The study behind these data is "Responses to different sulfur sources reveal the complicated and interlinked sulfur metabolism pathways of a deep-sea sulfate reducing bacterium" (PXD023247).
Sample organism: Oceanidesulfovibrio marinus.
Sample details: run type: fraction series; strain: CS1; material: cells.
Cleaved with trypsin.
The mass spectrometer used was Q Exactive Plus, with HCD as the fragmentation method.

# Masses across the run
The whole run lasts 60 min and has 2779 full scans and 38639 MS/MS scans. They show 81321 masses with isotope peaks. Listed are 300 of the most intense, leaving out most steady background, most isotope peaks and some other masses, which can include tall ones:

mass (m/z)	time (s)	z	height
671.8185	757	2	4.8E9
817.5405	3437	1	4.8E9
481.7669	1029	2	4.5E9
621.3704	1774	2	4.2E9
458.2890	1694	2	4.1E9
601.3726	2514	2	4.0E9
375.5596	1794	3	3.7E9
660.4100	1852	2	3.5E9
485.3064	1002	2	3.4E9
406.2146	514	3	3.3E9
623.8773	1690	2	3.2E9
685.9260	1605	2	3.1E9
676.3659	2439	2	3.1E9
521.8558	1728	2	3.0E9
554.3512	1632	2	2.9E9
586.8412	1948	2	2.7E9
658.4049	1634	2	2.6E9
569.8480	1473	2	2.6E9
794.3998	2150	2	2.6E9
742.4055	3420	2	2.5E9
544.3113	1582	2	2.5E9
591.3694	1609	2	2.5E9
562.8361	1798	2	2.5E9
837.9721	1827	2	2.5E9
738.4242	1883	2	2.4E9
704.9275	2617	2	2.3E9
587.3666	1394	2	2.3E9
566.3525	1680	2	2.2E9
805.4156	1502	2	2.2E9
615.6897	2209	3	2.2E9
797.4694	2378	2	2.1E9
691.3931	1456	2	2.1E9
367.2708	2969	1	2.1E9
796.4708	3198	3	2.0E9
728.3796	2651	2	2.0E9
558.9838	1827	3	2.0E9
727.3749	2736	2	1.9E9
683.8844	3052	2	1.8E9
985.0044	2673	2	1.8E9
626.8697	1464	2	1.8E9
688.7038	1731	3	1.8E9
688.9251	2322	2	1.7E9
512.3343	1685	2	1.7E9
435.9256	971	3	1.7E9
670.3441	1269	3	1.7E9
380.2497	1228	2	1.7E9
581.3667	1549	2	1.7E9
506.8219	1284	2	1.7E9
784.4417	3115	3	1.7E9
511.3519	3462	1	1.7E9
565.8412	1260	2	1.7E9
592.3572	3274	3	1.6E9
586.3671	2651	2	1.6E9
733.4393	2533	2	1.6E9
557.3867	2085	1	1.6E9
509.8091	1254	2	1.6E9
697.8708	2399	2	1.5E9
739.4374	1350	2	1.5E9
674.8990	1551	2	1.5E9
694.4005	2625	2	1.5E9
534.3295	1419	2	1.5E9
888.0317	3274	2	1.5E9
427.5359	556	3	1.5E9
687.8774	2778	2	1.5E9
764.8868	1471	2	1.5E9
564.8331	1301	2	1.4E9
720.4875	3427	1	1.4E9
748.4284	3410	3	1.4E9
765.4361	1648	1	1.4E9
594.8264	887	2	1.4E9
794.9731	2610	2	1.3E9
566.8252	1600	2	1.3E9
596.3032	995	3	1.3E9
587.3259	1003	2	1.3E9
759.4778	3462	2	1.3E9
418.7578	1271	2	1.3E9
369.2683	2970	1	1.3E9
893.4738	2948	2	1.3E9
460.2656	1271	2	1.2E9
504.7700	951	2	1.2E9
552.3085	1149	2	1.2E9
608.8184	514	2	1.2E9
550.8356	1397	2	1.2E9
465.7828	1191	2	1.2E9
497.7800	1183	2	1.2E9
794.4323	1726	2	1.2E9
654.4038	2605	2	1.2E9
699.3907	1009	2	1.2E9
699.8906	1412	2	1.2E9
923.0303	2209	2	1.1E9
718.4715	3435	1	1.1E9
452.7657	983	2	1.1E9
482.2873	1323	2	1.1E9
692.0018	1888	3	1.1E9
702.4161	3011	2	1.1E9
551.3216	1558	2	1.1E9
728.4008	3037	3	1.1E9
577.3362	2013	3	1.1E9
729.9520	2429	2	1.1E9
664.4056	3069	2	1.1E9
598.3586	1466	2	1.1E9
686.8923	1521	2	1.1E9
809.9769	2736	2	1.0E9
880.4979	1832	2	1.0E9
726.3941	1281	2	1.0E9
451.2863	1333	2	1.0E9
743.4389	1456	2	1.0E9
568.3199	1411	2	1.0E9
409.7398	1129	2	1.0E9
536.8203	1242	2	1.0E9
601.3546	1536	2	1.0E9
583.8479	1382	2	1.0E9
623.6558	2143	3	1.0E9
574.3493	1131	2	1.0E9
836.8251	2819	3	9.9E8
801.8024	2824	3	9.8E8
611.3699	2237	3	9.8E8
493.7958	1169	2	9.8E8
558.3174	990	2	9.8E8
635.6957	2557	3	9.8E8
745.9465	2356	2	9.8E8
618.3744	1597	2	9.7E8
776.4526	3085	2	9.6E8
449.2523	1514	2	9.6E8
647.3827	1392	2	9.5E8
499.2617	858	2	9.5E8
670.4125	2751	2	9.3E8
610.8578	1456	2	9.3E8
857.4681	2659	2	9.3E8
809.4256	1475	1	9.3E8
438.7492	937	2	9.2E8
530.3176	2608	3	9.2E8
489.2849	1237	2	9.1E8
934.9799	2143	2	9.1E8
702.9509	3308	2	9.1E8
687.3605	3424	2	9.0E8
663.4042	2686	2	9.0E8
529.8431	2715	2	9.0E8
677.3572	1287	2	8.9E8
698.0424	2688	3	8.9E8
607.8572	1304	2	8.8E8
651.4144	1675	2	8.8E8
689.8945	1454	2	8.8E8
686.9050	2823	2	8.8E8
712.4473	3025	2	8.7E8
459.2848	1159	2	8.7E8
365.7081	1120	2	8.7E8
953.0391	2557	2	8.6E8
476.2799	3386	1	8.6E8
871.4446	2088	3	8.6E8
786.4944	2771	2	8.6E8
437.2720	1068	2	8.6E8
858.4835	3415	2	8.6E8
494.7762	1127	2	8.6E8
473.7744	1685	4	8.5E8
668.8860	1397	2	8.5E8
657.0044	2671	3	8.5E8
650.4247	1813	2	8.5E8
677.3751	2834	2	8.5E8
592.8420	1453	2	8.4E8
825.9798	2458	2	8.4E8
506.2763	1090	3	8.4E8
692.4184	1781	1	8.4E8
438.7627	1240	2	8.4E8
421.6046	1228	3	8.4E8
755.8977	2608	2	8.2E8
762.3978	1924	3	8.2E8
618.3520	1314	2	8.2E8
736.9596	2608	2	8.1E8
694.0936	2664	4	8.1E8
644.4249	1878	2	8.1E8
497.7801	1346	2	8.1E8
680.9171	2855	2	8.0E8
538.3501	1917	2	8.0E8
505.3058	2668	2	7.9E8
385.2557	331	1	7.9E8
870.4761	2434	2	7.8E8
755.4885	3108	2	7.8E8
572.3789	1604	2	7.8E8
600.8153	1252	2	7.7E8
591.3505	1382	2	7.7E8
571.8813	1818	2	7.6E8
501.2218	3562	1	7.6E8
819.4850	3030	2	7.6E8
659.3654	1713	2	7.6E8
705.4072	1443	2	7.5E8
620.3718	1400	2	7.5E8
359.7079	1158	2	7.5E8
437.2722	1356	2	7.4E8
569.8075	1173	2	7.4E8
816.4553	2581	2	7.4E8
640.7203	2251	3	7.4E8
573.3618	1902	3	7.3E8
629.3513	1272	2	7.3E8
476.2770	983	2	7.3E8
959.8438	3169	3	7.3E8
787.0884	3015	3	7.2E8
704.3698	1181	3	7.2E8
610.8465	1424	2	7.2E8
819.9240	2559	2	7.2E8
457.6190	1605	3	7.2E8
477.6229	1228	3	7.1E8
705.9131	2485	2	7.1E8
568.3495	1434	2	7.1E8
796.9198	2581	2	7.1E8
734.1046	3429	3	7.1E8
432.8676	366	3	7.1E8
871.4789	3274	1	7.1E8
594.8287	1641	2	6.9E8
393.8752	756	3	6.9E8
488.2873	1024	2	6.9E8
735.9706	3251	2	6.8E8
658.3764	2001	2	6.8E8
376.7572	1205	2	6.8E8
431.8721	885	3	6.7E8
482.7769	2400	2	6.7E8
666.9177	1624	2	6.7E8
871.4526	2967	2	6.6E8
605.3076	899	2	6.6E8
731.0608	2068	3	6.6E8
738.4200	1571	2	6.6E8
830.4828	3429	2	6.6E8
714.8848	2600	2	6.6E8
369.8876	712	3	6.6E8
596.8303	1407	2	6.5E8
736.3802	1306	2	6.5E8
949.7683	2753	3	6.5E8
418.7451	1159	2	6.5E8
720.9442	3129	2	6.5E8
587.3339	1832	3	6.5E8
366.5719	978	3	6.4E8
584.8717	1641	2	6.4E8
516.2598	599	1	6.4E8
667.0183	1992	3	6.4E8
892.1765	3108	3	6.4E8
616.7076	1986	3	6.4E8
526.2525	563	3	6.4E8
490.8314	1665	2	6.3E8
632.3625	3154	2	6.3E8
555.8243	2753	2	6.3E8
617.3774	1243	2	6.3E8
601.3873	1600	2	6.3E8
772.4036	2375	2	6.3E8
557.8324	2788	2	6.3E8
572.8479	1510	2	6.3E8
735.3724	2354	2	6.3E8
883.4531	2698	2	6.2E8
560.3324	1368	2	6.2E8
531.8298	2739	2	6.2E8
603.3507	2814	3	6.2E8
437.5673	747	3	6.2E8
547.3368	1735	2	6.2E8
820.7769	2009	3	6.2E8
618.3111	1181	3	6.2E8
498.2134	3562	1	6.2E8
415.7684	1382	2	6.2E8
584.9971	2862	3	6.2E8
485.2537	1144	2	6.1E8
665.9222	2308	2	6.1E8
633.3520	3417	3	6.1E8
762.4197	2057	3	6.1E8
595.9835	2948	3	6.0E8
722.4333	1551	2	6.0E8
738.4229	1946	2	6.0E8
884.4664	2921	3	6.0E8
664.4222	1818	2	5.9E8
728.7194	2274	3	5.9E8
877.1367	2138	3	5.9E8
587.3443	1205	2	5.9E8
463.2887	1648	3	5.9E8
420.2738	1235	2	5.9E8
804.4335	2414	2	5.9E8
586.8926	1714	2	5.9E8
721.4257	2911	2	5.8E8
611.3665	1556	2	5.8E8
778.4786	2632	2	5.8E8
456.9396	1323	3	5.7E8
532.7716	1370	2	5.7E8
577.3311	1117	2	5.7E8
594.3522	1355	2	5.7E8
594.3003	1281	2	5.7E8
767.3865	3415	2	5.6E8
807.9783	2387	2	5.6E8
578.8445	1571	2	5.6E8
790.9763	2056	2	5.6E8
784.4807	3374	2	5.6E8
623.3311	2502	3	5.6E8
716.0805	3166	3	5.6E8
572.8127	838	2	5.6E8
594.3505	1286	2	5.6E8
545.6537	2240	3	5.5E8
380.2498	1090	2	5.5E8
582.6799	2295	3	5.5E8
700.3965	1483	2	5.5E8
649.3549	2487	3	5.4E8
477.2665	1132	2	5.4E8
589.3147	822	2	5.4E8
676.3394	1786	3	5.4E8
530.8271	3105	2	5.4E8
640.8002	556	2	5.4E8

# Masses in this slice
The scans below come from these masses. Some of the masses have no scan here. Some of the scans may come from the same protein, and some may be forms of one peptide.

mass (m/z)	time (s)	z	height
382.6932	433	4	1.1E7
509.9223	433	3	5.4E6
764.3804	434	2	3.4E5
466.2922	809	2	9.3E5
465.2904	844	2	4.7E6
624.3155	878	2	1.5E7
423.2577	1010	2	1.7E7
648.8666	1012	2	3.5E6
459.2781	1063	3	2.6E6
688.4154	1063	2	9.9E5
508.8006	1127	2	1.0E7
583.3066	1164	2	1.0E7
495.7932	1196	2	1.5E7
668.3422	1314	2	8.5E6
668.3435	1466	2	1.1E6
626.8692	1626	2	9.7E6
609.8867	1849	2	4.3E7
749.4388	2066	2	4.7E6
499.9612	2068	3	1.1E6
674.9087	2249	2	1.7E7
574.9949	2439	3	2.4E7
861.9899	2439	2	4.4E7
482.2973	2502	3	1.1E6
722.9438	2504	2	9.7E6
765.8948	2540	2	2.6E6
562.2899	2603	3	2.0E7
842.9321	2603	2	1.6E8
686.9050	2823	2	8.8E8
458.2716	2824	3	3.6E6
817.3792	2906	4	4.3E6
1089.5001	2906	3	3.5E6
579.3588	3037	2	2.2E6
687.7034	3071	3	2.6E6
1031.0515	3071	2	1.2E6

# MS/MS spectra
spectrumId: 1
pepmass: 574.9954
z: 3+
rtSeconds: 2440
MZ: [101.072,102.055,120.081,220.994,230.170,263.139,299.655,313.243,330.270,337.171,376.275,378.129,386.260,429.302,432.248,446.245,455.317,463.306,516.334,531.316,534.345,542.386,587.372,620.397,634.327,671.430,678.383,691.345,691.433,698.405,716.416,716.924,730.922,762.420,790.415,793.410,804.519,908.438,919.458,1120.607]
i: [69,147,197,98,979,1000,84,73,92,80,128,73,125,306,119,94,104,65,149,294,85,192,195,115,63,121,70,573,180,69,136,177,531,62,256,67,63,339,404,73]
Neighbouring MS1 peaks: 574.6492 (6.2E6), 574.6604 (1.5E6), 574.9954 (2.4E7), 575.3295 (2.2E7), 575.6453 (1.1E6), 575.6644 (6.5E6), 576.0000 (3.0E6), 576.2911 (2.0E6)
Ions assigned: 263.139 y2, 620.397 y3, 691.433 y4, 804.519 y5, 446.245 b2, 634.327 b4, 691.345 b5, 790.415 b6, 919.458 b7, 730.922 b10++, 762.420 a6, 429.302 internal AK[TMT6plex], 455.317 internal K[TMT6plex]P, 542.386 internal IAK[TMT6plex], 671.430 internal EIAK[TMT6plex], 102.055 imm. E, 120.081 imm. F, 230.170 tag ion
First choice: [TMT6plex]-TDTSGVEIAK[TMT6plex]PF
Reliability: 99%

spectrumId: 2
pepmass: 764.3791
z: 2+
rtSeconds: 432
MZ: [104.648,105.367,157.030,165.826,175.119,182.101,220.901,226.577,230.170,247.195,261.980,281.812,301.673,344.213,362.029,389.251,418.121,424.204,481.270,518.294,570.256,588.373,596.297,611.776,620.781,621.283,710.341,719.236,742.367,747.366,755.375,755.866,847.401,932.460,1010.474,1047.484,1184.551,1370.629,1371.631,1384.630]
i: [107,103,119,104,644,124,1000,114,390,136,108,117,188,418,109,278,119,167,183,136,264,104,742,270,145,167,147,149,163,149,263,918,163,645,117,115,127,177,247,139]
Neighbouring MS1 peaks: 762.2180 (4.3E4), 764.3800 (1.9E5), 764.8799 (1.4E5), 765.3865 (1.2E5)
Ions assigned: 175.119 y1, 389.251 y3, 518.294 y4, 932.460 y7, 1047.484 y8, 1184.551 y9, 344.213 b1, 481.270 b2, 596.297 b3, 710.341 b4, 847.401 b5, 424.204 b5++, 570.256 b7++, 620.781 b8++, 611.776 b8-H2O++, 755.375 precursor-H2O++, 755.866 precursor-NH3++, 230.170 tag ion, 621.283 b8++ isotope
First choice: [TMT6plex]-NHDNHYETIR
Reliability: 99%

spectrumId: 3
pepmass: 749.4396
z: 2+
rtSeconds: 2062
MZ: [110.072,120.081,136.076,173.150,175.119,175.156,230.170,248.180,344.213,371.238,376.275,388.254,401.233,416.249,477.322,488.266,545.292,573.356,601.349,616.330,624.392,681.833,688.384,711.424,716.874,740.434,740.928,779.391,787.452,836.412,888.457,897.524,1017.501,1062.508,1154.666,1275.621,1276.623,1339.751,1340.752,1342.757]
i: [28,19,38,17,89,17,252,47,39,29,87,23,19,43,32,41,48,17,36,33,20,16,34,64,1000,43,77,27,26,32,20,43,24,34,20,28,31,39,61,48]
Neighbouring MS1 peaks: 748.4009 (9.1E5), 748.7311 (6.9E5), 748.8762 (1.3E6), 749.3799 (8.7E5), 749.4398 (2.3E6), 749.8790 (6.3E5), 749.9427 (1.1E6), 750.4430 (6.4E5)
Ions assigned: 376.275 y1, 477.322 y2, 624.392 y3, 711.424 y4, 897.524 y6, 1154.666 y9, 344.213 b1, 401.233 b2, 488.266 b3, 601.349 b4, 688.384 b5, 787.452 b6, 573.356 a4, 740.434 precursor-H2O++, 740.928 precursor-NH3++, 120.081 imm. F, 230.170 tag ion
First choice: [TMT6plex]-NGSISVSFTK[TMT6plex]
Reliability: 99%
Probably mixed in: [TMT6plex]-WEAYGPELM[Oxidation]R [z=2] - 175.119 y1, 545.292 b2, 616.330 b3, 779.391 b4, 836.412 b5, 1062.508 b7

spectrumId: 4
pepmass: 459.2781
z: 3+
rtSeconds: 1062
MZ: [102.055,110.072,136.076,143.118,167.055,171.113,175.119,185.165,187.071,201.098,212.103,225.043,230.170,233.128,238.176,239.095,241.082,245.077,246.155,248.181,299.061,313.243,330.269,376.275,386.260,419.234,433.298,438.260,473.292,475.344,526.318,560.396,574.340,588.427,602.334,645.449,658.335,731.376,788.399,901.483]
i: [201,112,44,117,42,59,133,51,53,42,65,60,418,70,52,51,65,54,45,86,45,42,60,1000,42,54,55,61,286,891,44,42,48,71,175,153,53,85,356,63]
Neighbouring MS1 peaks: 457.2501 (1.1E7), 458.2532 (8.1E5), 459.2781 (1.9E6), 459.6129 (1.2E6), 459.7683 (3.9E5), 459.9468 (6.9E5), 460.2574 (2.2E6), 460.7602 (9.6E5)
Ions assigned: 376.275 y1, 475.344 y2, 238.176 y2++, 588.427 y3, 645.449 y4, 473.292 b2, 602.334 b3, 731.376 b4, 788.399 b5, 901.483 b6, 330.269 a1, 574.340 a3, 143.118 internal GL-CO, 171.113 internal GL, 187.071 internal EG, 245.077 internal DE, 102.055 imm. E, 230.170 tag ion
First choice: K[TMT6plex]DEEGLVK[TMT6plex]
Reliability: 85%
Not ruled out: anything else, probability 15%

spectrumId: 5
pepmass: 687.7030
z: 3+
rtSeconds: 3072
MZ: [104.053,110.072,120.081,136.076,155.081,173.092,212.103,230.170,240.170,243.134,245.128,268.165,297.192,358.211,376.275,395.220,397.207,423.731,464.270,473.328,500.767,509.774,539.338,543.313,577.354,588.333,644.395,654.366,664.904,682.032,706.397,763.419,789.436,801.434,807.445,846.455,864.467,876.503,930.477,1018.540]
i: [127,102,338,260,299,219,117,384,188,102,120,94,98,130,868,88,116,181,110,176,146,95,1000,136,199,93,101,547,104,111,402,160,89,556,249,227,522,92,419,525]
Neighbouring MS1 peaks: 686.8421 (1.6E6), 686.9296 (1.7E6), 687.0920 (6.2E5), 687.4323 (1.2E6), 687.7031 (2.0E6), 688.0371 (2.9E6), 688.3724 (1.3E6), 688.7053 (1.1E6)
Ions assigned: 376.275 y1, 539.338 y2, 654.366 y3, 801.434 y4, 930.477 y5, 464.270 b2, 577.354 b3, 706.397 b4, 807.445 b5, 864.467 b6, 1018.540 b8, 789.436 b5-H2O, 846.455 b6-H2O, 682.032 precursor-NH3+++, 155.081 internal GP, 212.103 internal GPG, 243.134 internal LE, 268.165 internal PGI, 397.207 internal PGIE, 120.081 imm. F, 136.076 imm. Y, 230.170 tag ion
First choice: [TMT6plex]-FSLETGPGIEFDYK[TMT6plex]
Reliability: 99%

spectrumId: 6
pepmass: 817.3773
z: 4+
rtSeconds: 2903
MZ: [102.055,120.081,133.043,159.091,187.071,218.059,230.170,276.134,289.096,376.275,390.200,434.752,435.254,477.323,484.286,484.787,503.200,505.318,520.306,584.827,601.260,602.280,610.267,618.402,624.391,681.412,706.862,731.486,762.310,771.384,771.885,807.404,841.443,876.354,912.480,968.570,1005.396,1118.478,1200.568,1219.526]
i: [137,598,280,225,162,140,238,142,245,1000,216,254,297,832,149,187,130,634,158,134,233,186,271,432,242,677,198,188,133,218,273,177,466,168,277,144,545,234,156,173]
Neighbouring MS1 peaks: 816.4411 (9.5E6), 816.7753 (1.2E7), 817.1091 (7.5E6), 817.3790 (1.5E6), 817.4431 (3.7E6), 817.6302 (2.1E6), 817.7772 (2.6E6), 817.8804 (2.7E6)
Ions assigned: 376.275 y1, 477.323 y2, 624.391 y3, 681.412 y4, 841.443 y5, 912.480 y6, 1200.568 y8, 390.200 b1, 602.280 b3, 762.310 b4, 876.354 b6, 1005.396 b7, 1118.478 b8, 1219.526 b9, 187.071 internal GE, 218.059 internal C[Carbamidomethyl]G, 276.134 internal FQ, 289.096 internal C[Carbamidomethyl]Q, 102.055 imm. E, 120.081 imm. F, 133.043 imm. C(cam), 230.170 tag ion
First choice: [TMT6plex]-C[Carbamidomethyl]PDC[Carbamidomethyl]GGELTFQEGC[Carbamidomethyl]LLC[Carbamidomethyl]QAC[Carbamidomethyl]GFTK[TMT6plex]
Reliability: 99%

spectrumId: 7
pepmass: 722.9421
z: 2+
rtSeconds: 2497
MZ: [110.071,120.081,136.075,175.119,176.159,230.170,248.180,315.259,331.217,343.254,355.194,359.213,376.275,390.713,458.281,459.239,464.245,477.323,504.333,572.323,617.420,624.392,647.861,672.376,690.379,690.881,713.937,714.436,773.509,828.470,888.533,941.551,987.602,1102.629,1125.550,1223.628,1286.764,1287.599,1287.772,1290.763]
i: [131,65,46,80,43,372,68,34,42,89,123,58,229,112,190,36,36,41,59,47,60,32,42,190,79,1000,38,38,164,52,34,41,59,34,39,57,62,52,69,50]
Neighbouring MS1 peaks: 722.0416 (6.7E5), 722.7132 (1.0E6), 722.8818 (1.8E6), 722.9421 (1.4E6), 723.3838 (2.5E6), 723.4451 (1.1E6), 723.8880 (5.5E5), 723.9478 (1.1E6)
Ions assigned: 376.275 y1, 504.333 y2, 617.420 y3, 773.509 y5, 888.533 y6, 987.602 y7, 1102.629 y8, 343.254 b1, 458.281 b2, 672.376 b4, 828.470 b6, 941.551 b7, 315.259 a1, 713.937 precursor-H2O++, 230.170 tag ion, 714.436 precursor-H2O++ isotope
First choice: [TMT6plex]-LDVDGVLQK[TMT6plex]
Reliability: 99%

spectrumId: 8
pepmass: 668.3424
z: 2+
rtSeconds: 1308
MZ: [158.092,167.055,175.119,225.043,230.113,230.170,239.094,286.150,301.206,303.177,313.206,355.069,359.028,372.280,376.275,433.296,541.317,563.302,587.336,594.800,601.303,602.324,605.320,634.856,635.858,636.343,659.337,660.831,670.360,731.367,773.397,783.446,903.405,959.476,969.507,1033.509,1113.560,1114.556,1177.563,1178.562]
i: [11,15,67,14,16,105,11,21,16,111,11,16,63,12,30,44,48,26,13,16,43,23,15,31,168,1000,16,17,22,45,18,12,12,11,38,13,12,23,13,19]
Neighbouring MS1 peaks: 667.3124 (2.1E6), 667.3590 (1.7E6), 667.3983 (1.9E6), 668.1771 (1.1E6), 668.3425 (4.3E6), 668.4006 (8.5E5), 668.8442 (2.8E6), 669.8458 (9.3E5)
Ions assigned: 175.119 y1, 303.177 y2, 602.324 y5, 731.367 y6, 959.476 y8, 605.320 b3, 1033.509 b7, 158.092 y1-NH3, 286.150 y2-NH3, 541.317 b3-CH4SO, 670.360 b4-CH4SO, 783.446 b5-CH4SO, 969.507 b7-CH4SO, 636.343 precursor-CH4SO++, 659.337 precursor-H2O++, 230.170 tag ion
First choice: [TMT6plex]-M[Oxidation]LDELGEQR
Reliability: 99%

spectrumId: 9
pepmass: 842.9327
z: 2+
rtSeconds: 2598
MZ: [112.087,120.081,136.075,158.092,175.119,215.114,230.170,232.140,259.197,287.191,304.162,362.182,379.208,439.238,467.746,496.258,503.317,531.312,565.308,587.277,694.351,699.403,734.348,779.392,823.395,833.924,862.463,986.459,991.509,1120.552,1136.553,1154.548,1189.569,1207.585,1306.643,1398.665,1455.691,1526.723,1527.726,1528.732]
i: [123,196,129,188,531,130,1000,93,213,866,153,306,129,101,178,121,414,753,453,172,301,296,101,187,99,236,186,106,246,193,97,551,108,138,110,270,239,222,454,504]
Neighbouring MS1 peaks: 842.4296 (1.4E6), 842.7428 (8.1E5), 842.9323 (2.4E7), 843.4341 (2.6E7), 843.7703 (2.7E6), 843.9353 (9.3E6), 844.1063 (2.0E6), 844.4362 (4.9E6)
Ions assigned: 175.119 y1, 232.140 y2, 379.208 y3, 565.308 y5, 694.351 y6, 823.395 y7, 986.459 y8, 1154.548 y10, 1398.665 y12, 287.191 b1, 531.312 b3, 699.403 b5, 862.463 b6, 991.509 b7, 1120.552 b8, 1207.585 b9, 1306.643 b10, 158.092 y1-NH3, 215.114 y2-NH3, 362.182 y3-NH3, 1189.569 b9-H2O, 259.197 a1, 503.317 a3, 833.924 precursor-H2O++, 112.087 imm. R-NH3, 120.081 imm. F, 136.075 imm. Y, 230.170 tag ion
First choice: [TMT6plex]-GPFPAYEESVFGR
Reliability: 99%

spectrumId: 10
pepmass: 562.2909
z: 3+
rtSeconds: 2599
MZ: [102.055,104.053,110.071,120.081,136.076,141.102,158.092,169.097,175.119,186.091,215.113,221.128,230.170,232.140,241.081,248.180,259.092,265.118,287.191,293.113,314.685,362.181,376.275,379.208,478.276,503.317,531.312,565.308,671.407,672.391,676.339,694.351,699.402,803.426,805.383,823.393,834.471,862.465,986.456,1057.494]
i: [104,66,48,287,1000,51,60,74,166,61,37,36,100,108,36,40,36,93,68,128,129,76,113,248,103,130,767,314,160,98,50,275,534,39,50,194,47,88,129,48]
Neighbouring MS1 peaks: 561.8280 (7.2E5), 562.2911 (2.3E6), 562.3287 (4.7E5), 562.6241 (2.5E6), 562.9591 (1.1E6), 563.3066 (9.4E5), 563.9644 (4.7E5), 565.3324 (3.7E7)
Same neutral mass as scan 9, in a different charge state and at about the same time. Shared peaks include that scan's b6, y1, y2, y3, y5, y6, y7 and y8.
Ions assigned: 175.119 y1, 232.140 y2, 379.208 y3, 478.276 y4, 565.308 y5, 694.351 y6, 823.393 y7, 986.456 y8, 1057.494 y9, 287.191 b1, 531.312 b3, 699.402 b5, 862.465 b6, 158.092 y1-NH3, 215.113 y2-NH3, 362.181 y3-NH3, 676.339 y6-H2O, 805.383 y7-H2O, 503.317 a3, 671.407 a5, 834.471 a6, 141.102 internal PA-CO, 169.097 internal PA, 241.081 internal EE-H2O, 259.092 internal EE, 265.118 internal YE-CO, 293.113 internal YE, 102.055 imm. E, 120.081 imm. F, 136.076 imm. Y, 230.170 tag ion
First choice: [TMT6plex]-GPFPAYEESVFGR
Reliability: 99%

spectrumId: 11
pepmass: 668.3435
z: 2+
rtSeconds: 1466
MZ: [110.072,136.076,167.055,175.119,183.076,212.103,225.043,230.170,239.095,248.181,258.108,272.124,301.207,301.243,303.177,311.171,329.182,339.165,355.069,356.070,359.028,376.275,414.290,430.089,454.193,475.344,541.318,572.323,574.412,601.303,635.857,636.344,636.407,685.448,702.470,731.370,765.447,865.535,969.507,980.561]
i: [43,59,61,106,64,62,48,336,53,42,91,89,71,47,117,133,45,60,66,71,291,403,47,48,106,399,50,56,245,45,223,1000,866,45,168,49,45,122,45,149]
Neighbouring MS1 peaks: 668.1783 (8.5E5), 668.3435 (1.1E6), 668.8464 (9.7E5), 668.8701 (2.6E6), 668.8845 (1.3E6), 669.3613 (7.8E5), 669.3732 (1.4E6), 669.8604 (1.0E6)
Same precursor as scan 8, but 3 min later. Shared peaks include that scan's y1, y2 and y6.
Ions assigned: 175.119 y1, 303.177 y2, 731.370 y6, 541.318 b3-CH4SO, 969.507 b7-CH4SO, 636.344 precursor-CH4SO++, 230.170 tag ion
First choice: [TMT6plex]-M[Oxidation]LDELGEQR
Reliability: 90%

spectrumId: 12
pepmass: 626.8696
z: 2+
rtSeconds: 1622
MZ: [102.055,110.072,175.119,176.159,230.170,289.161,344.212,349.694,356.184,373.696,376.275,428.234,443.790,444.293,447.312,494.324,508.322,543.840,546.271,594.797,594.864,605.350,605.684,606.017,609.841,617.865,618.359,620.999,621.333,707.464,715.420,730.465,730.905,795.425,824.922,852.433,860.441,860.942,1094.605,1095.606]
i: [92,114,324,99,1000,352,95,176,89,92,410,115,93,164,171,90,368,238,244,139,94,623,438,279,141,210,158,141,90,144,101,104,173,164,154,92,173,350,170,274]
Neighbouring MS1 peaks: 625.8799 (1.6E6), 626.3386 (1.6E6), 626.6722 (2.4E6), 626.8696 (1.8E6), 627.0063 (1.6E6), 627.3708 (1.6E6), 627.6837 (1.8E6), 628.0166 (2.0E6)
Ions assigned: 376.275 y1, 447.312 y2, 707.464 y4, 344.212 b1, 546.271 b3, 860.441 b6-NH3, 617.865 precursor-H2O++, 618.359 precursor-NH3++, 230.170 tag ion
First choice: [TMT6plex]-NSDFIAK[TMT6plex]
Reliability: 98%

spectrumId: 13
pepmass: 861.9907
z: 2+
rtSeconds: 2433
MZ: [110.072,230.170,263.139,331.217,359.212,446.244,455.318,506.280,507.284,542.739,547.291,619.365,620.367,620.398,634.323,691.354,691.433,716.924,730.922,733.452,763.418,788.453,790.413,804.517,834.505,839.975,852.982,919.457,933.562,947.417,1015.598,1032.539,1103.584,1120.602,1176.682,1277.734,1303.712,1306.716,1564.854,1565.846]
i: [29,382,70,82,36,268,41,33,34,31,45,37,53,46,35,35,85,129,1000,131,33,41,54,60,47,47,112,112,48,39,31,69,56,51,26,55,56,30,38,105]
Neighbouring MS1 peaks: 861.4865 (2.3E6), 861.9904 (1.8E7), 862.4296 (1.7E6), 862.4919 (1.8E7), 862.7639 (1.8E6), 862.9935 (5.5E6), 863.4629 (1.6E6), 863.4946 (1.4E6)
The same neutral mass as scan 1, in a different charge state and at about the same time. The peaks in common include that scan's b4, b6, b7, b10++, y2, y3, y4 and y5.
Ions assigned: 263.139 y2, 620.398 y3, 691.433 y4, 804.517 y5, 933.562 y6, 1176.682 y9, 1277.734 y10, 331.217 b1, 446.244 b2, 547.291 b3, 634.323 b4, 790.413 b6, 919.457 b7, 1032.539 b8, 1103.584 b9, 730.922 b10++, 1015.598 y7-NH3, 852.982 precursor-H2O++, 455.318 internal K[TMT6plex]P, 230.170 tag ion
First choice: [TMT6plex]-TDTSGVEIAK[TMT6plex]PF
Reliability: 99%

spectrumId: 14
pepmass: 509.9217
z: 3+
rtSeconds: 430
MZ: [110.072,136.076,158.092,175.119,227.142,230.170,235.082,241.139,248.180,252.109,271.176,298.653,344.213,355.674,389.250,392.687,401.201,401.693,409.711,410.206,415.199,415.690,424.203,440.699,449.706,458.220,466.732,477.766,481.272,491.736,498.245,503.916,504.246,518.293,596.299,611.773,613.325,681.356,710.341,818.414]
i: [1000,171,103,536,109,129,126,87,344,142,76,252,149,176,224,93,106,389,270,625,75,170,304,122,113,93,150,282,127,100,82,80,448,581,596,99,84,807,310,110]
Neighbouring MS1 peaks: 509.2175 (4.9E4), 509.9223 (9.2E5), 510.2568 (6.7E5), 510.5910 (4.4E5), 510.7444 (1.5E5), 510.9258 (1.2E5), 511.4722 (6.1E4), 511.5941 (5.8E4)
The same neutral mass as scan 2, in a different charge state and at about the same time. Recurring here: that scan's b1, b2, b3, b4, b5++, y1, y3 and y4.
Ions assigned: 175.119 y1, 389.250 y3, 518.293 y4, 681.356 y5, 818.414 y6, 409.711 y6++, 466.732 y7++, 344.213 b1, 481.272 b2, 241.139 b2++, 596.299 b3, 298.653 b3++, 710.341 b4, 355.674 b4++, 424.203 b5++, 158.092 y1-NH3, 271.176 y2-NH3, 401.201 y6-NH3++, 458.220 y7-NH3++, 415.199 b5-H2O++, 415.690 b5-NH3++, 611.773 b8-H2O++, 503.916 precursor-H2O+++, 504.246 precursor-NH3+++, 252.109 internal NH, 110.072 imm. H, 136.076 imm. Y, 230.170 tag ion
First choice: [TMT6plex]-NHDNHYETIR
Reliability: 99%

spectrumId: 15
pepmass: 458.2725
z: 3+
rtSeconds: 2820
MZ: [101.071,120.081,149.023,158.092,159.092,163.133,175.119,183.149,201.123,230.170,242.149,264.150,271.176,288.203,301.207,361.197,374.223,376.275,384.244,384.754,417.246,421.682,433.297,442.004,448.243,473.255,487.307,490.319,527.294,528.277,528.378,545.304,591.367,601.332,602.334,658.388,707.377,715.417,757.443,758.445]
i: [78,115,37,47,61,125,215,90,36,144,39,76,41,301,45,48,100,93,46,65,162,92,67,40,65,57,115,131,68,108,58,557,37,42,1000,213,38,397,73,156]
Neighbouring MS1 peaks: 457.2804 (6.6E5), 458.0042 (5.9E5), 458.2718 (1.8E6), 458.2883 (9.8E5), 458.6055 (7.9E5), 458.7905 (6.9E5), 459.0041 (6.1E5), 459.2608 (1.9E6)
Ions assigned: 175.119 y1, 288.203 y2, 417.246 y3, 545.304 y4, 658.388 y5, 374.223 b2, 487.307 b3, 602.334 b4, 715.417 b5, 158.092 y1-NH3, 271.176 y2-NH3, 527.294 y4-H2O, 528.277 y4-NH3, 264.150 y4-H2O++, 242.149 internal LQ, 101.071 imm. Q, 230.170 tag ion
First choice: [TMT6plex]-SGLDLLQEIR
Reliability: 99%

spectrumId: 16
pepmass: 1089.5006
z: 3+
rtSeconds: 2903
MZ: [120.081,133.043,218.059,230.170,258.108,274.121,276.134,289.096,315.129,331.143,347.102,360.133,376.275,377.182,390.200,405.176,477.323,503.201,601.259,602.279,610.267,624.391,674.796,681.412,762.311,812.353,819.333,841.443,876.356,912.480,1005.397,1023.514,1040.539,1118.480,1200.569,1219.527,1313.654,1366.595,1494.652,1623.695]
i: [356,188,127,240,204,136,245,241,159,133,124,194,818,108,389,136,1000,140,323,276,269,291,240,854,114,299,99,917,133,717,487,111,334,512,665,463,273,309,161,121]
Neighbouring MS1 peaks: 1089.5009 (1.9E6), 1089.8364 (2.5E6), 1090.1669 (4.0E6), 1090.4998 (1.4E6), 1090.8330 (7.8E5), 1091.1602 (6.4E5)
Same neutral mass as scan 6, in a different charge state and at about the same time. Recurring here: that scan's b9, y1, y2, y3, y4, y5, y6 and y8.
Ions assigned: 376.275 y1, 477.323 y2, 624.391 y3, 681.412 y4, 841.443 y5, 912.480 y6, 1040.539 y7, 1200.569 y8, 1313.654 y9, 390.200 b1, 602.279 b3, 762.311 b4, 819.333 b5, 876.356 b6, 1005.397 b7, 1118.480 b8, 1219.527 b9, 1366.595 b10, 1494.652 b11, 1623.695 b12, 1023.514 y7-NH3, 218.059 internal C[Carbamidomethyl]G, 258.108 internal QE, 274.121 internal C[Carbamidomethyl]L, 276.134 internal FQ, 289.096 internal C[Carbamidomethyl]Q, 315.129 internal QEG, 331.143 internal GC[Carbamidomethyl]L, 347.102 internal EGC[Carbamidomethyl], 360.133 internal C[Carbamidomethyl]QA, 377.182 internal TFQ, 405.176 internal FQE, 120.081 imm. F, 133.043 imm. C(cam), 230.170 tag ion
First choice: [TMT6plex]-C[Carbamidomethyl]PDC[Carbamidomethyl]GGELTFQEGC[Carbamidomethyl]LLC[Carbamidomethyl]QAC[Carbamidomethyl]GFTK[TMT6plex]
Reliability: 99%

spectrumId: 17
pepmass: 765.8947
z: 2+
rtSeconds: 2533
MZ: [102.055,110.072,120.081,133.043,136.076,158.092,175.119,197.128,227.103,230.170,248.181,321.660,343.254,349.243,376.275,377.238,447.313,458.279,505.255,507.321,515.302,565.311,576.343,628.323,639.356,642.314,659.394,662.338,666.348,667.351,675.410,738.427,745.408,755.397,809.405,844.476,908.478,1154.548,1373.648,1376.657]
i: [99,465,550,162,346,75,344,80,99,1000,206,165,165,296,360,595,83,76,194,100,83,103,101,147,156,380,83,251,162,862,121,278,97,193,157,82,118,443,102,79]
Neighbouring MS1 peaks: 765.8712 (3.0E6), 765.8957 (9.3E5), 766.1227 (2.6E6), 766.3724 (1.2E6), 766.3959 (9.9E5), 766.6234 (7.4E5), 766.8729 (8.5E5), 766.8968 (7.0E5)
Compared with scan 9, the neutral mass is about 154.08 Da lighter. The peaks in common include scan 9's y1, y5 and y10. Shifted by that mass: that scan's b3 to 377.238 (b1 here).
Ions assigned: 175.119 y1, 565.311 y5, 1154.548 y10, 377.238 b1, 158.092 y1-NH3, 349.243 a1, 102.055 imm. E, 120.081 imm. F, 136.076 imm. Y, 230.170 tag ion
First choice: [TMT6plex]-FPAYEESVFGR
Reliability: 60%
Not ruled out: anything else, probability 40%

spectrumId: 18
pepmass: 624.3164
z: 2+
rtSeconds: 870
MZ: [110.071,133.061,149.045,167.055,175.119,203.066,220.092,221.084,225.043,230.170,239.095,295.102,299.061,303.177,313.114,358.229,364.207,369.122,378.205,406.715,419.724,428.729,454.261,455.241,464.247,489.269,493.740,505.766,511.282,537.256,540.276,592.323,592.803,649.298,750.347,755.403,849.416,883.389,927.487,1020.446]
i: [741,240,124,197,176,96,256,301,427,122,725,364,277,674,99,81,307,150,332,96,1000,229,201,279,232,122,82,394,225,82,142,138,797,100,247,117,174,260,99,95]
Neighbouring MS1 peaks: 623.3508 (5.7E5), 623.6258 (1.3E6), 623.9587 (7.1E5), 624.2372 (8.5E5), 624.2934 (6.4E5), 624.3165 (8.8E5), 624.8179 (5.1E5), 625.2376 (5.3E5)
Ions assigned: 133.061 y1, 220.092 y2, 454.261 b2, 511.282 b3, 755.403 b5, 378.205 b5++, 428.729 b6++, 927.487 b7, 464.247 b7++, 203.066 y2-NH3, 419.724 b6-H2O++, 455.241 b7-H2O++, 505.766 b8-H2O++, 110.071 imm. H, 230.170 tag ion
First choice: [TMT6plex]-SHGPFTATSN
Reliability: 99%

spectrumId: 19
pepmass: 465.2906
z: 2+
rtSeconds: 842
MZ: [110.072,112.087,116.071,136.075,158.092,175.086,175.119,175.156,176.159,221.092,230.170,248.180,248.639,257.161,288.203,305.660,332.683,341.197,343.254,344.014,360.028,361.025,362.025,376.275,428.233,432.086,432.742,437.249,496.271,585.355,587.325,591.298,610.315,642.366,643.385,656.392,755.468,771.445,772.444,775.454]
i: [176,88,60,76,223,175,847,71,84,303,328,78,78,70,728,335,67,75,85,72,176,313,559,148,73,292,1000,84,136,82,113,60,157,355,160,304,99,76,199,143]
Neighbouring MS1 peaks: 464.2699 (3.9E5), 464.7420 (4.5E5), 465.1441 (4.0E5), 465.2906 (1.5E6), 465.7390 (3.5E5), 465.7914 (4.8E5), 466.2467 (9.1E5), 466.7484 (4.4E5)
Ions assigned: 175.119 y1, 587.325 y6, 343.254 b1, 585.355 b4, 656.392 b5, 755.468 b6, 158.092 y1-NH3, 257.161 y2-NH3, 112.087 imm. R-NH3, 230.170 tag ion
First choice: [TMT6plex]-LQGGAVR
Reliability: 95%

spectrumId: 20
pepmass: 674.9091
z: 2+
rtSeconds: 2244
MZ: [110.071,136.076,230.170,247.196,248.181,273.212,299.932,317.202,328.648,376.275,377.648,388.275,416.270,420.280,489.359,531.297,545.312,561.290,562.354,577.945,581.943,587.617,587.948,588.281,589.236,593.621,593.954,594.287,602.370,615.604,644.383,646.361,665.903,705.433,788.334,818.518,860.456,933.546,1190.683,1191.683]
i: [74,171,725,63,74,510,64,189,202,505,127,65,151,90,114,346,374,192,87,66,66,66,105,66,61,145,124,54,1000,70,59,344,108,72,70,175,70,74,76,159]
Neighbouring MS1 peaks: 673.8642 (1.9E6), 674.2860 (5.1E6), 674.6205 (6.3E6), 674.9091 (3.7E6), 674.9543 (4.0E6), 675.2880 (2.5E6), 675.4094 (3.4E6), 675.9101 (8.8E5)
Ions assigned: 376.275 y1, 489.359 y2, 705.433 y4, 818.518 y5, 933.546 y6, 317.202 b1, 416.270 b2, 531.297 b3, 644.383 b4, 860.456 b6, 388.275 a2, 665.903 precursor-H2O++, 230.170 tag ion
First choice: [TMT6plex]-SVDLSELK[TMT6plex]
Reliability: 99%

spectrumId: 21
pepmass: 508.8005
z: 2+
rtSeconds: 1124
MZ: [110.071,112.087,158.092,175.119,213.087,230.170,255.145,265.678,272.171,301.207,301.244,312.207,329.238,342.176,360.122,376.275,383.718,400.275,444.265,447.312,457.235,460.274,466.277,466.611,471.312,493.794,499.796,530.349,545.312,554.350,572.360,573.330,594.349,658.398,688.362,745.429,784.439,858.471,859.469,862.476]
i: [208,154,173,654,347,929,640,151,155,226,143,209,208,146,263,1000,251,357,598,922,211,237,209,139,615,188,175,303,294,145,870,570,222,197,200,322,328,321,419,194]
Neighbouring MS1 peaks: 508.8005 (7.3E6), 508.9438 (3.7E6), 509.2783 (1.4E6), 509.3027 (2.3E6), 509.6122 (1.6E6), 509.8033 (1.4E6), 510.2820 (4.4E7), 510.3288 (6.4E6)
Ions assigned: 175.119 y1, 272.171 y2, 573.330 y5, 688.362 y6, 329.238 b1, 444.265 b2, 545.312 b3, 658.398 b4, 745.429 b5, 158.092 y1-NH3, 255.145 y2-NH3, 342.176 y3-NH3, 301.244 a1, 499.796 precursor-H2O++, 112.087 imm. R-NH3, 230.170 tag ion
First choice: [TMT6plex]-VDTISPR
Reliability: 55%
Not ruled out: [TMT6plex]-VDTLSPR, probability 40%
The sequence fits with Ile and with Leu.
Probably mixed in: [TMT6plex]-AVATPDM[Oxidation]M[Oxidation]AK[TMT6plex] [z=3] - 376.275 y1, 400.275 b2, 447.312 y2, 471.312 b3, 572.360 b4, 594.349 y3, 784.439 b6

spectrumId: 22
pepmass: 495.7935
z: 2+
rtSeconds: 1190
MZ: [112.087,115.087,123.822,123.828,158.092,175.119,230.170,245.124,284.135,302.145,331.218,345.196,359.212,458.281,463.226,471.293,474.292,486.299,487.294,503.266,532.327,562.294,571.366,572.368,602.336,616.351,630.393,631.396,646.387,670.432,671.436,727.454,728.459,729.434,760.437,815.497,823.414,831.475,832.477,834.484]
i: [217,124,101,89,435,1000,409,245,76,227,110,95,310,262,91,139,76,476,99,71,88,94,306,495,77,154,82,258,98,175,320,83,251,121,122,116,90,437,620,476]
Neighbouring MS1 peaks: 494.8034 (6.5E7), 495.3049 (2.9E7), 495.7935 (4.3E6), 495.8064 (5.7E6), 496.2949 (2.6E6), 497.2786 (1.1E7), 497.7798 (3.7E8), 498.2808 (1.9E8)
Ions assigned: 175.119 y1, 646.387 y6, 345.196 b1, 503.266 b3, 616.351 b4, 729.434 b5, 158.092 y1-NH3, 245.124 y2-NH3, 471.293 y4-NH3, 112.087 imm. R-NH3, 230.170 tag ion
First choice: [TMT6plex]-DTGILSR
Reliability: 70%
Not ruled out: anything else, probability 30%
Probably mixed in: [TMT6plex]-EVLVGSR [z=2] - 458.281 b2, 571.366 b3, 630.393 y6, 670.432 b4, 727.454 b5

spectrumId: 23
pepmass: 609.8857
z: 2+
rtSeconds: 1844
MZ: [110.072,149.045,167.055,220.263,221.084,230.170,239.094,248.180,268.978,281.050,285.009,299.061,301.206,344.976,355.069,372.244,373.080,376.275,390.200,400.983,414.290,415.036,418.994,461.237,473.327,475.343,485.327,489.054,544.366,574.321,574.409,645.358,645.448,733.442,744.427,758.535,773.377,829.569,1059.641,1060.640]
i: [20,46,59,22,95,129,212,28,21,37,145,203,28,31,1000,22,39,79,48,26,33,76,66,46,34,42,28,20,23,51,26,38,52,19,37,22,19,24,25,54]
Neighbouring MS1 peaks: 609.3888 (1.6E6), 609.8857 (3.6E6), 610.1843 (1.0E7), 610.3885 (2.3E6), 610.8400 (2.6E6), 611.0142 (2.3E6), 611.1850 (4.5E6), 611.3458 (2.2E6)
Ions assigned: 376.275 y1, 475.343 y2, 574.409 y3, 645.448 y4, 758.535 y5, 829.569 y6, 390.200 b1, 461.237 b2, 574.321 b3, 645.358 b4, 744.427 b5, 230.170 tag ion
First choice: [TMT6plex]-C[Carbamidomethyl]AIAVVK[TMT6plex]
Reliability: 99%

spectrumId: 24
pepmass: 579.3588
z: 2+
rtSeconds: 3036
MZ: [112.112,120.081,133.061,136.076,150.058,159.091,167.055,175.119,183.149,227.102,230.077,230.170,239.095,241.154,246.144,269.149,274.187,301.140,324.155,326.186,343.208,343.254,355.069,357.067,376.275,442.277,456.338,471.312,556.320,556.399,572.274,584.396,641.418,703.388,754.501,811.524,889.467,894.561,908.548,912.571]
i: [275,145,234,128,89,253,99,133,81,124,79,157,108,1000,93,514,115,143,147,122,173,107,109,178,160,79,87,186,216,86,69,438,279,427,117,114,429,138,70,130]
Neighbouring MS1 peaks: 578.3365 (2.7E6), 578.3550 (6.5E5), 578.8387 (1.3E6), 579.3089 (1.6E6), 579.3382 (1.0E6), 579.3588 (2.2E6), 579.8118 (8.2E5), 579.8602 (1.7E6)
Ions assigned: 133.061 y1, 246.144 y2, 343.254 b1, 456.338 b2, 584.396 b3, 641.418 b4, 754.501 b5, 811.524 b6, 912.571 b7, 894.561 b7-H2O, 556.399 a3, 230.170 tag ion
First choice: [TMT6plex]-LLQGLGTLN
Reliability: 99%

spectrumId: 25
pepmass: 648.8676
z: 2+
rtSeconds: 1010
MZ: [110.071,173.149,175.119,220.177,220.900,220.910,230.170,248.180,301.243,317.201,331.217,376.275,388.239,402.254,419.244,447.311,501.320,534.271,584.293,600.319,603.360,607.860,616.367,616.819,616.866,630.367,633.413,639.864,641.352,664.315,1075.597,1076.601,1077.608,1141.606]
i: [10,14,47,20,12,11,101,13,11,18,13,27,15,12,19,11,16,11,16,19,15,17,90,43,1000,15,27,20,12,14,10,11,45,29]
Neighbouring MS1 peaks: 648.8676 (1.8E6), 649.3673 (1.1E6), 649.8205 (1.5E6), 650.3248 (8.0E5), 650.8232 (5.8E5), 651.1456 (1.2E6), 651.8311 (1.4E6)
Ions assigned: 376.275 y1, 447.311 y2, 633.413 y4, 331.217 b1, 402.254 b2, 664.315 b4, 600.319 b4-CH4SO, 616.866 precursor-CH4SO++, 639.864 precursor-H2O++, 230.170 tag ion
First choice: [TMT6plex]-TAM[Oxidation]DVSAK[TMT6plex]
Reliability: 90%

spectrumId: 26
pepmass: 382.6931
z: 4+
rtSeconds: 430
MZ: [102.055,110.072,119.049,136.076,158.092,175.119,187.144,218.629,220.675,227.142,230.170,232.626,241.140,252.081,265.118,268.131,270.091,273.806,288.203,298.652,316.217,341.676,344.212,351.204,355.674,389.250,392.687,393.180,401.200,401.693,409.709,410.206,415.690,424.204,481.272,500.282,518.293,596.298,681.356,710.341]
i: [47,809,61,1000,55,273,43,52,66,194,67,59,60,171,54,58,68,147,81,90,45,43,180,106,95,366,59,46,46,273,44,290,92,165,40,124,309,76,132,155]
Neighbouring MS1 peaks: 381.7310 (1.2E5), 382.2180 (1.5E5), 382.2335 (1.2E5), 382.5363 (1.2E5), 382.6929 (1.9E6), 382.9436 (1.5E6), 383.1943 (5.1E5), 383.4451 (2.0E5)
The same neutral mass as scan 14, in a different charge state and at about the same time. Shared peaks include that scan's b4, b4++, b5++, y1, y3, y4, y5 and y6++.
Ions assigned: 175.119 y1, 288.203 y2, 389.250 y3, 518.293 y4, 681.356 y5, 409.709 y6++, 344.212 b1, 481.272 b2, 241.140 b2++, 596.298 b3, 298.652 b3++, 710.341 b4, 355.674 b4++, 424.204 b5++, 158.092 y1-NH3, 500.282 y4-H2O, 401.200 y6-NH3++, 232.626 b2-NH3++, 415.690 b5-NH3++, 316.217 a1, 102.055 imm. E, 110.072 imm. H, 136.076 imm. Y, 230.170 tag ion
First choice: [TMT6plex]-NHDNHYETIR
Reliability: 99%

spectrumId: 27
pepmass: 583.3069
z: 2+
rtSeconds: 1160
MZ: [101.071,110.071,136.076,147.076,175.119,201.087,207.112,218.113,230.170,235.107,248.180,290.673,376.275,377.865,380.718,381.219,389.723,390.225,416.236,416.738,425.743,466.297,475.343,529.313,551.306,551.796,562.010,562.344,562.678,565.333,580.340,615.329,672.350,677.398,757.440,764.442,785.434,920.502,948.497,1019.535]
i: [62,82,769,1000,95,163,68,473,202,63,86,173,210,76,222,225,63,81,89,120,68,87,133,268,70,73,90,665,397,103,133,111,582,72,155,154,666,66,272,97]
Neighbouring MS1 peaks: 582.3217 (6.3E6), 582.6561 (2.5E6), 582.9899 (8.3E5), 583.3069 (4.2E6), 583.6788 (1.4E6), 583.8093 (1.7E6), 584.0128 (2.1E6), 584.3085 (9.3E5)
Ions assigned: 147.076 y1, 218.113 y2, 615.329 b4, 672.350 b5, 785.434 b6, 948.497 b7, 1019.535 b8, 201.087 y2-NH3, 757.440 a6, 920.502 a7, 207.112 internal YA-CO, 235.107 internal YA, 101.071 imm. Q, 136.076 imm. Y, 230.170 tag ion
First choice: [TMT6plex]-EQGAGIYAQ
Reliability: 98%

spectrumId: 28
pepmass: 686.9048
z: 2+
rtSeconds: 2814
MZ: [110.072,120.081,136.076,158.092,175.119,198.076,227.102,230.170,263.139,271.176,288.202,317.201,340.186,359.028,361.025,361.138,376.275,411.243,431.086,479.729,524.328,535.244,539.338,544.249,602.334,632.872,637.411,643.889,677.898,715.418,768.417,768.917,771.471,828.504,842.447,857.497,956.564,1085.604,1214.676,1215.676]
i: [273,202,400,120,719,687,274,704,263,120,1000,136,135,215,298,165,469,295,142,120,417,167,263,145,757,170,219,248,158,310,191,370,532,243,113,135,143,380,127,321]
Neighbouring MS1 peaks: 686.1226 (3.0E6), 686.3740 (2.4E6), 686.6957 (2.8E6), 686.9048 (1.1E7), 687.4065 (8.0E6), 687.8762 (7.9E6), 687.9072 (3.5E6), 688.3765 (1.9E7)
Same neutral mass as scan 15, in a different charge state and at about the same time. Recurring here: scan 15's b4, b5, y1 and y2.
Ions assigned: 175.119 y1, 288.202 y2, 771.471 y6, 317.201 b1, 602.334 b4, 715.418 b5, 828.504 b6, 956.564 b7, 1085.604 b8, 158.092 y1-NH3, 271.176 y2-NH3, 677.898 precursor-H2O++, 230.170 tag ion
First choice: [TMT6plex]-SGLDLLQEIR
Reliability: 99%

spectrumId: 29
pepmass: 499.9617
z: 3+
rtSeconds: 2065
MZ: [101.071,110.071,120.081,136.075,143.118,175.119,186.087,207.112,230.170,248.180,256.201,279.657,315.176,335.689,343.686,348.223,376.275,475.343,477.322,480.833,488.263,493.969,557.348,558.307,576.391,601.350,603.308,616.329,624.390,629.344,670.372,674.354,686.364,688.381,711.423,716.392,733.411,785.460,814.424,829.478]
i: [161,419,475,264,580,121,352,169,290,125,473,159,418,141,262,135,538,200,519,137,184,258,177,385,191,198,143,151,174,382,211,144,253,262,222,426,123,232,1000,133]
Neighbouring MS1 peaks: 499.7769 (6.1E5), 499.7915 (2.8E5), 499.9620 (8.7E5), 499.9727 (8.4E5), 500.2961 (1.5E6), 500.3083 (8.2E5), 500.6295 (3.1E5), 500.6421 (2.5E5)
Same neutral mass as scan 3, in a different charge state and at about the same time. Recurring here: that scan's b3, b4, b5, y1, y2, y3 and y4.
Ions assigned: 376.275 y1, 477.322 y2, 624.390 y3, 711.423 y4, 488.263 b3, 601.350 b4, 688.381 b5, 670.372 b5-H2O, 120.081 imm. F, 230.170 tag ion
First choice: [TMT6plex]-NGSISVSFTK[TMT6plex]
Reliability: 99%

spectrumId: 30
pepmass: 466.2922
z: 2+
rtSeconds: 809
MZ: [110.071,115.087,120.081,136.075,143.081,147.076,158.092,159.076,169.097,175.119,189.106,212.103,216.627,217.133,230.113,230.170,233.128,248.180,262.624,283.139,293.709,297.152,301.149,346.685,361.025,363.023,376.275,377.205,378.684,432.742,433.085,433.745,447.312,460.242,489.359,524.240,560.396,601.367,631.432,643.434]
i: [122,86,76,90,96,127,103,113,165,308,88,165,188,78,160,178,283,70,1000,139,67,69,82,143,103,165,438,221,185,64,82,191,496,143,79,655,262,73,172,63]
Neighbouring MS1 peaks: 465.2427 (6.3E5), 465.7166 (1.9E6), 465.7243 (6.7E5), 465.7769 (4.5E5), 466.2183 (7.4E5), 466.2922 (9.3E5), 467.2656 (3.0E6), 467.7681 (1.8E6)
Ions assigned: 376.275 y1, 447.312 y2, 560.396 y3, 631.432 y4, 143.081 b2, 230.113 b3, 301.149 b4, 212.103 b3-H2O, 283.139 b4-H2O, 115.087 a2, 230.170 tag ion
First choice: AASAALAK[TMT6plex]
Reliability: 99%

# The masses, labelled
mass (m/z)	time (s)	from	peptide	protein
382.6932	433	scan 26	[TMT6plex]-NHDNHYETIR	Methyltransferase domain-containing protein (A0ABX6NCL6)
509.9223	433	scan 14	[TMT6plex]-NHDNHYETIR	Methyltransferase domain-containing protein (A0ABX6NCL6)
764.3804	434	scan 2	[TMT6plex]-NHDNHYETIR	Methyltransferase domain-containing protein (A0ABX6NCL6)
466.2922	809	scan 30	AASAALAK[TMT6plex]	Vitamin B12-dependent ribonucleotide reductase (A0ABX6NL09)
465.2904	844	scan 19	[TMT6plex]-LQGGAVR	Methyltransferase domain-containing protein (A0ABX6NCL6)
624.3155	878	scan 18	[TMT6plex]-SHGPFTATSN	Alpha/beta hydrolase (A0A6P1ZCA5)
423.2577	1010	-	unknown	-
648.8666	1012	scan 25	[TMT6plex]-TAM[Oxidation]DVSAK[TMT6plex]	Vitamin B12-dependent ribonucleotide reductase (A0ABX6NL09)
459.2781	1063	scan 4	K[TMT6plex]DEEGLVK[TMT6plex]	Vitamin B12-dependent ribonucleotide reductase (A0ABX6NL09)
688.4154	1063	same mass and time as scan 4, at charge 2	K[TMT6plex]DEEGLVK[TMT6plex]	Vitamin B12-dependent ribonucleotide reductase (A0ABX6NL09)
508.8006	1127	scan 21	[TMT6plex]-VDTISPR (I or L uncertain)	Alpha/beta hydrolase (A0A6P1ZCA5)
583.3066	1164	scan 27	[TMT6plex]-EQGAGIYAQ	Alpha/beta hydrolase (A0A6P1ZCA5)
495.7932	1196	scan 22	[TMT6plex]-DTGILSR (uncertain)	AsmA domain-containing protein (A0A6P1ZL13), if the peptide is right
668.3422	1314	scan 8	[TMT6plex]-M[Oxidation]LDELGEQR	Alpha/beta hydrolase (A0A6P1ZCA5)
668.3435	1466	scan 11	[TMT6plex]-M[Oxidation]LDELGEQR	Alpha/beta hydrolase (A0A6P1ZCA5)
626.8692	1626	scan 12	[TMT6plex]-NSDFIAK[TMT6plex]	AsmA domain-containing protein (A0A6P1ZL13)
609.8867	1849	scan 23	[TMT6plex]-C[Carbamidomethyl]AIAVVK[TMT6plex]	Chemotaxis protein CheX (A0A6P1ZDF9)
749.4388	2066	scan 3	[TMT6plex]-NGSISVSFTK[TMT6plex]	Chemotaxis protein CheX (A0A6P1ZDF9)
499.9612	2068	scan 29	[TMT6plex]-NGSISVSFTK[TMT6plex]	Chemotaxis protein CheX (A0A6P1ZDF9)
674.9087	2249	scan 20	[TMT6plex]-SVDLSELK[TMT6plex]	Response regulator (A0A6P1ZEZ2)
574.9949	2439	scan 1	[TMT6plex]-TDTSGVEIAK[TMT6plex]PF	Chemotaxis protein CheX (A0A6P1ZDF9)
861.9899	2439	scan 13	[TMT6plex]-TDTSGVEIAK[TMT6plex]PF	Chemotaxis protein CheX (A0A6P1ZDF9)
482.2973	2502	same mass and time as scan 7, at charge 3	[TMT6plex]-LDVDGVLQK[TMT6plex]	AsmA domain-containing protein (A0A6P1ZL13)
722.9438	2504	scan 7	[TMT6plex]-LDVDGVLQK[TMT6plex]	AsmA domain-containing protein (A0A6P1ZL13)
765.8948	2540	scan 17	[TMT6plex]-FPAYEESVFGR (uncertain)	Vitamin B12-dependent ribonucleotide reductase (A0ABX6NL09), if the peptide is right
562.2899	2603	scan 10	[TMT6plex]-GPFPAYEESVFGR	Vitamin B12-dependent ribonucleotide reductase (A0ABX6NL09)
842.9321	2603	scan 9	[TMT6plex]-GPFPAYEESVFGR	Vitamin B12-dependent ribonucleotide reductase (A0ABX6NL09)
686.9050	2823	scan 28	[TMT6plex]-SGLDLLQEIR	Response regulator (A0A6P1ZEZ2)
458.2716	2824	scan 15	[TMT6plex]-SGLDLLQEIR	Response regulator (A0A6P1ZEZ2)
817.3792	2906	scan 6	[TMT6plex]-C[Carbamidomethyl]PDC[Carbamidomethyl]GGELTFQEGC[Carbamidomethyl]LLC[Carbamidomethyl]QAC[Carbamidomethyl]GFTK[TMT6plex]	Vitamin B12-dependent ribonucleotide reductase (A0ABX6NL09)
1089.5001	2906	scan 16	[TMT6plex]-C[Carbamidomethyl]PDC[Carbamidomethyl]GGELTFQEGC[Carbamidomethyl]LLC[Carbamidomethyl]QAC[Carbamidomethyl]GFTK[TMT6plex]	Vitamin B12-dependent ribonucleotide reductase (A0ABX6NL09)
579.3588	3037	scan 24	[TMT6plex]-LLQGLGTLN	AsmA domain-containing protein (A0A6P1ZL13)
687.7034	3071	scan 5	[TMT6plex]-FSLETGPGIEFDYK[TMT6plex]	AsmA domain-containing protein (A0A6P1ZL13)
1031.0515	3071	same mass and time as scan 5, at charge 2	[TMT6plex]-FSLETGPGIEFDYK[TMT6plex]	AsmA domain-containing protein (A0A6P1ZL13)

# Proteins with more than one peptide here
- Scans 1, 3, 13, 23 and 29: 3 peptides of Chemotaxis protein CheX (DQK91_15550, A0A6P1ZDF9). These scans cover residues 2-13, 57-66 and 68-74 of its 156 residues.
- Scans 2, 14, 19 and 26: 2 peptides of Methyltransferase domain-containing protein (E8L03_05090, A0ABX6NCL6). These scans cover residues 23-29 and 290-299 of its 307 residues.
- Scans 4, 6, 9, 10, 16, 25 and 30: 5 peptides of Vitamin B12-dependent ribonucleotide reductase (E8L03_14410, A0ABX6NL09). These scans cover residues 30-37, 396-403, 406-418, 516-523 and 728-751 of its 753 residues. Scan 17 may belong here too.
- Scans 5, 7, 12 and 24: 4 peptides of AsmA domain-containing protein (DQK91_00745, A0A6P1ZL13). These scans cover residues 195-208, 607-615, 647-655 and 997-1003 of its 1106 residues. Scan 22 may belong here too.
- Scans 8, 11, 18, 21 and 27: 4 peptides of Alpha/beta hydrolase (DQK91_20370, A0A6P1ZCA5). These scans cover residues 58-66, 174-182, 230-239 and 251-257 of its 318 residues.
- Scans 15, 20 and 28: 2 peptides of Response regulator (DQK91_20155, A0A6P1ZEZ2). These scans cover residues 63-72 and 105-112 of its 125 residues.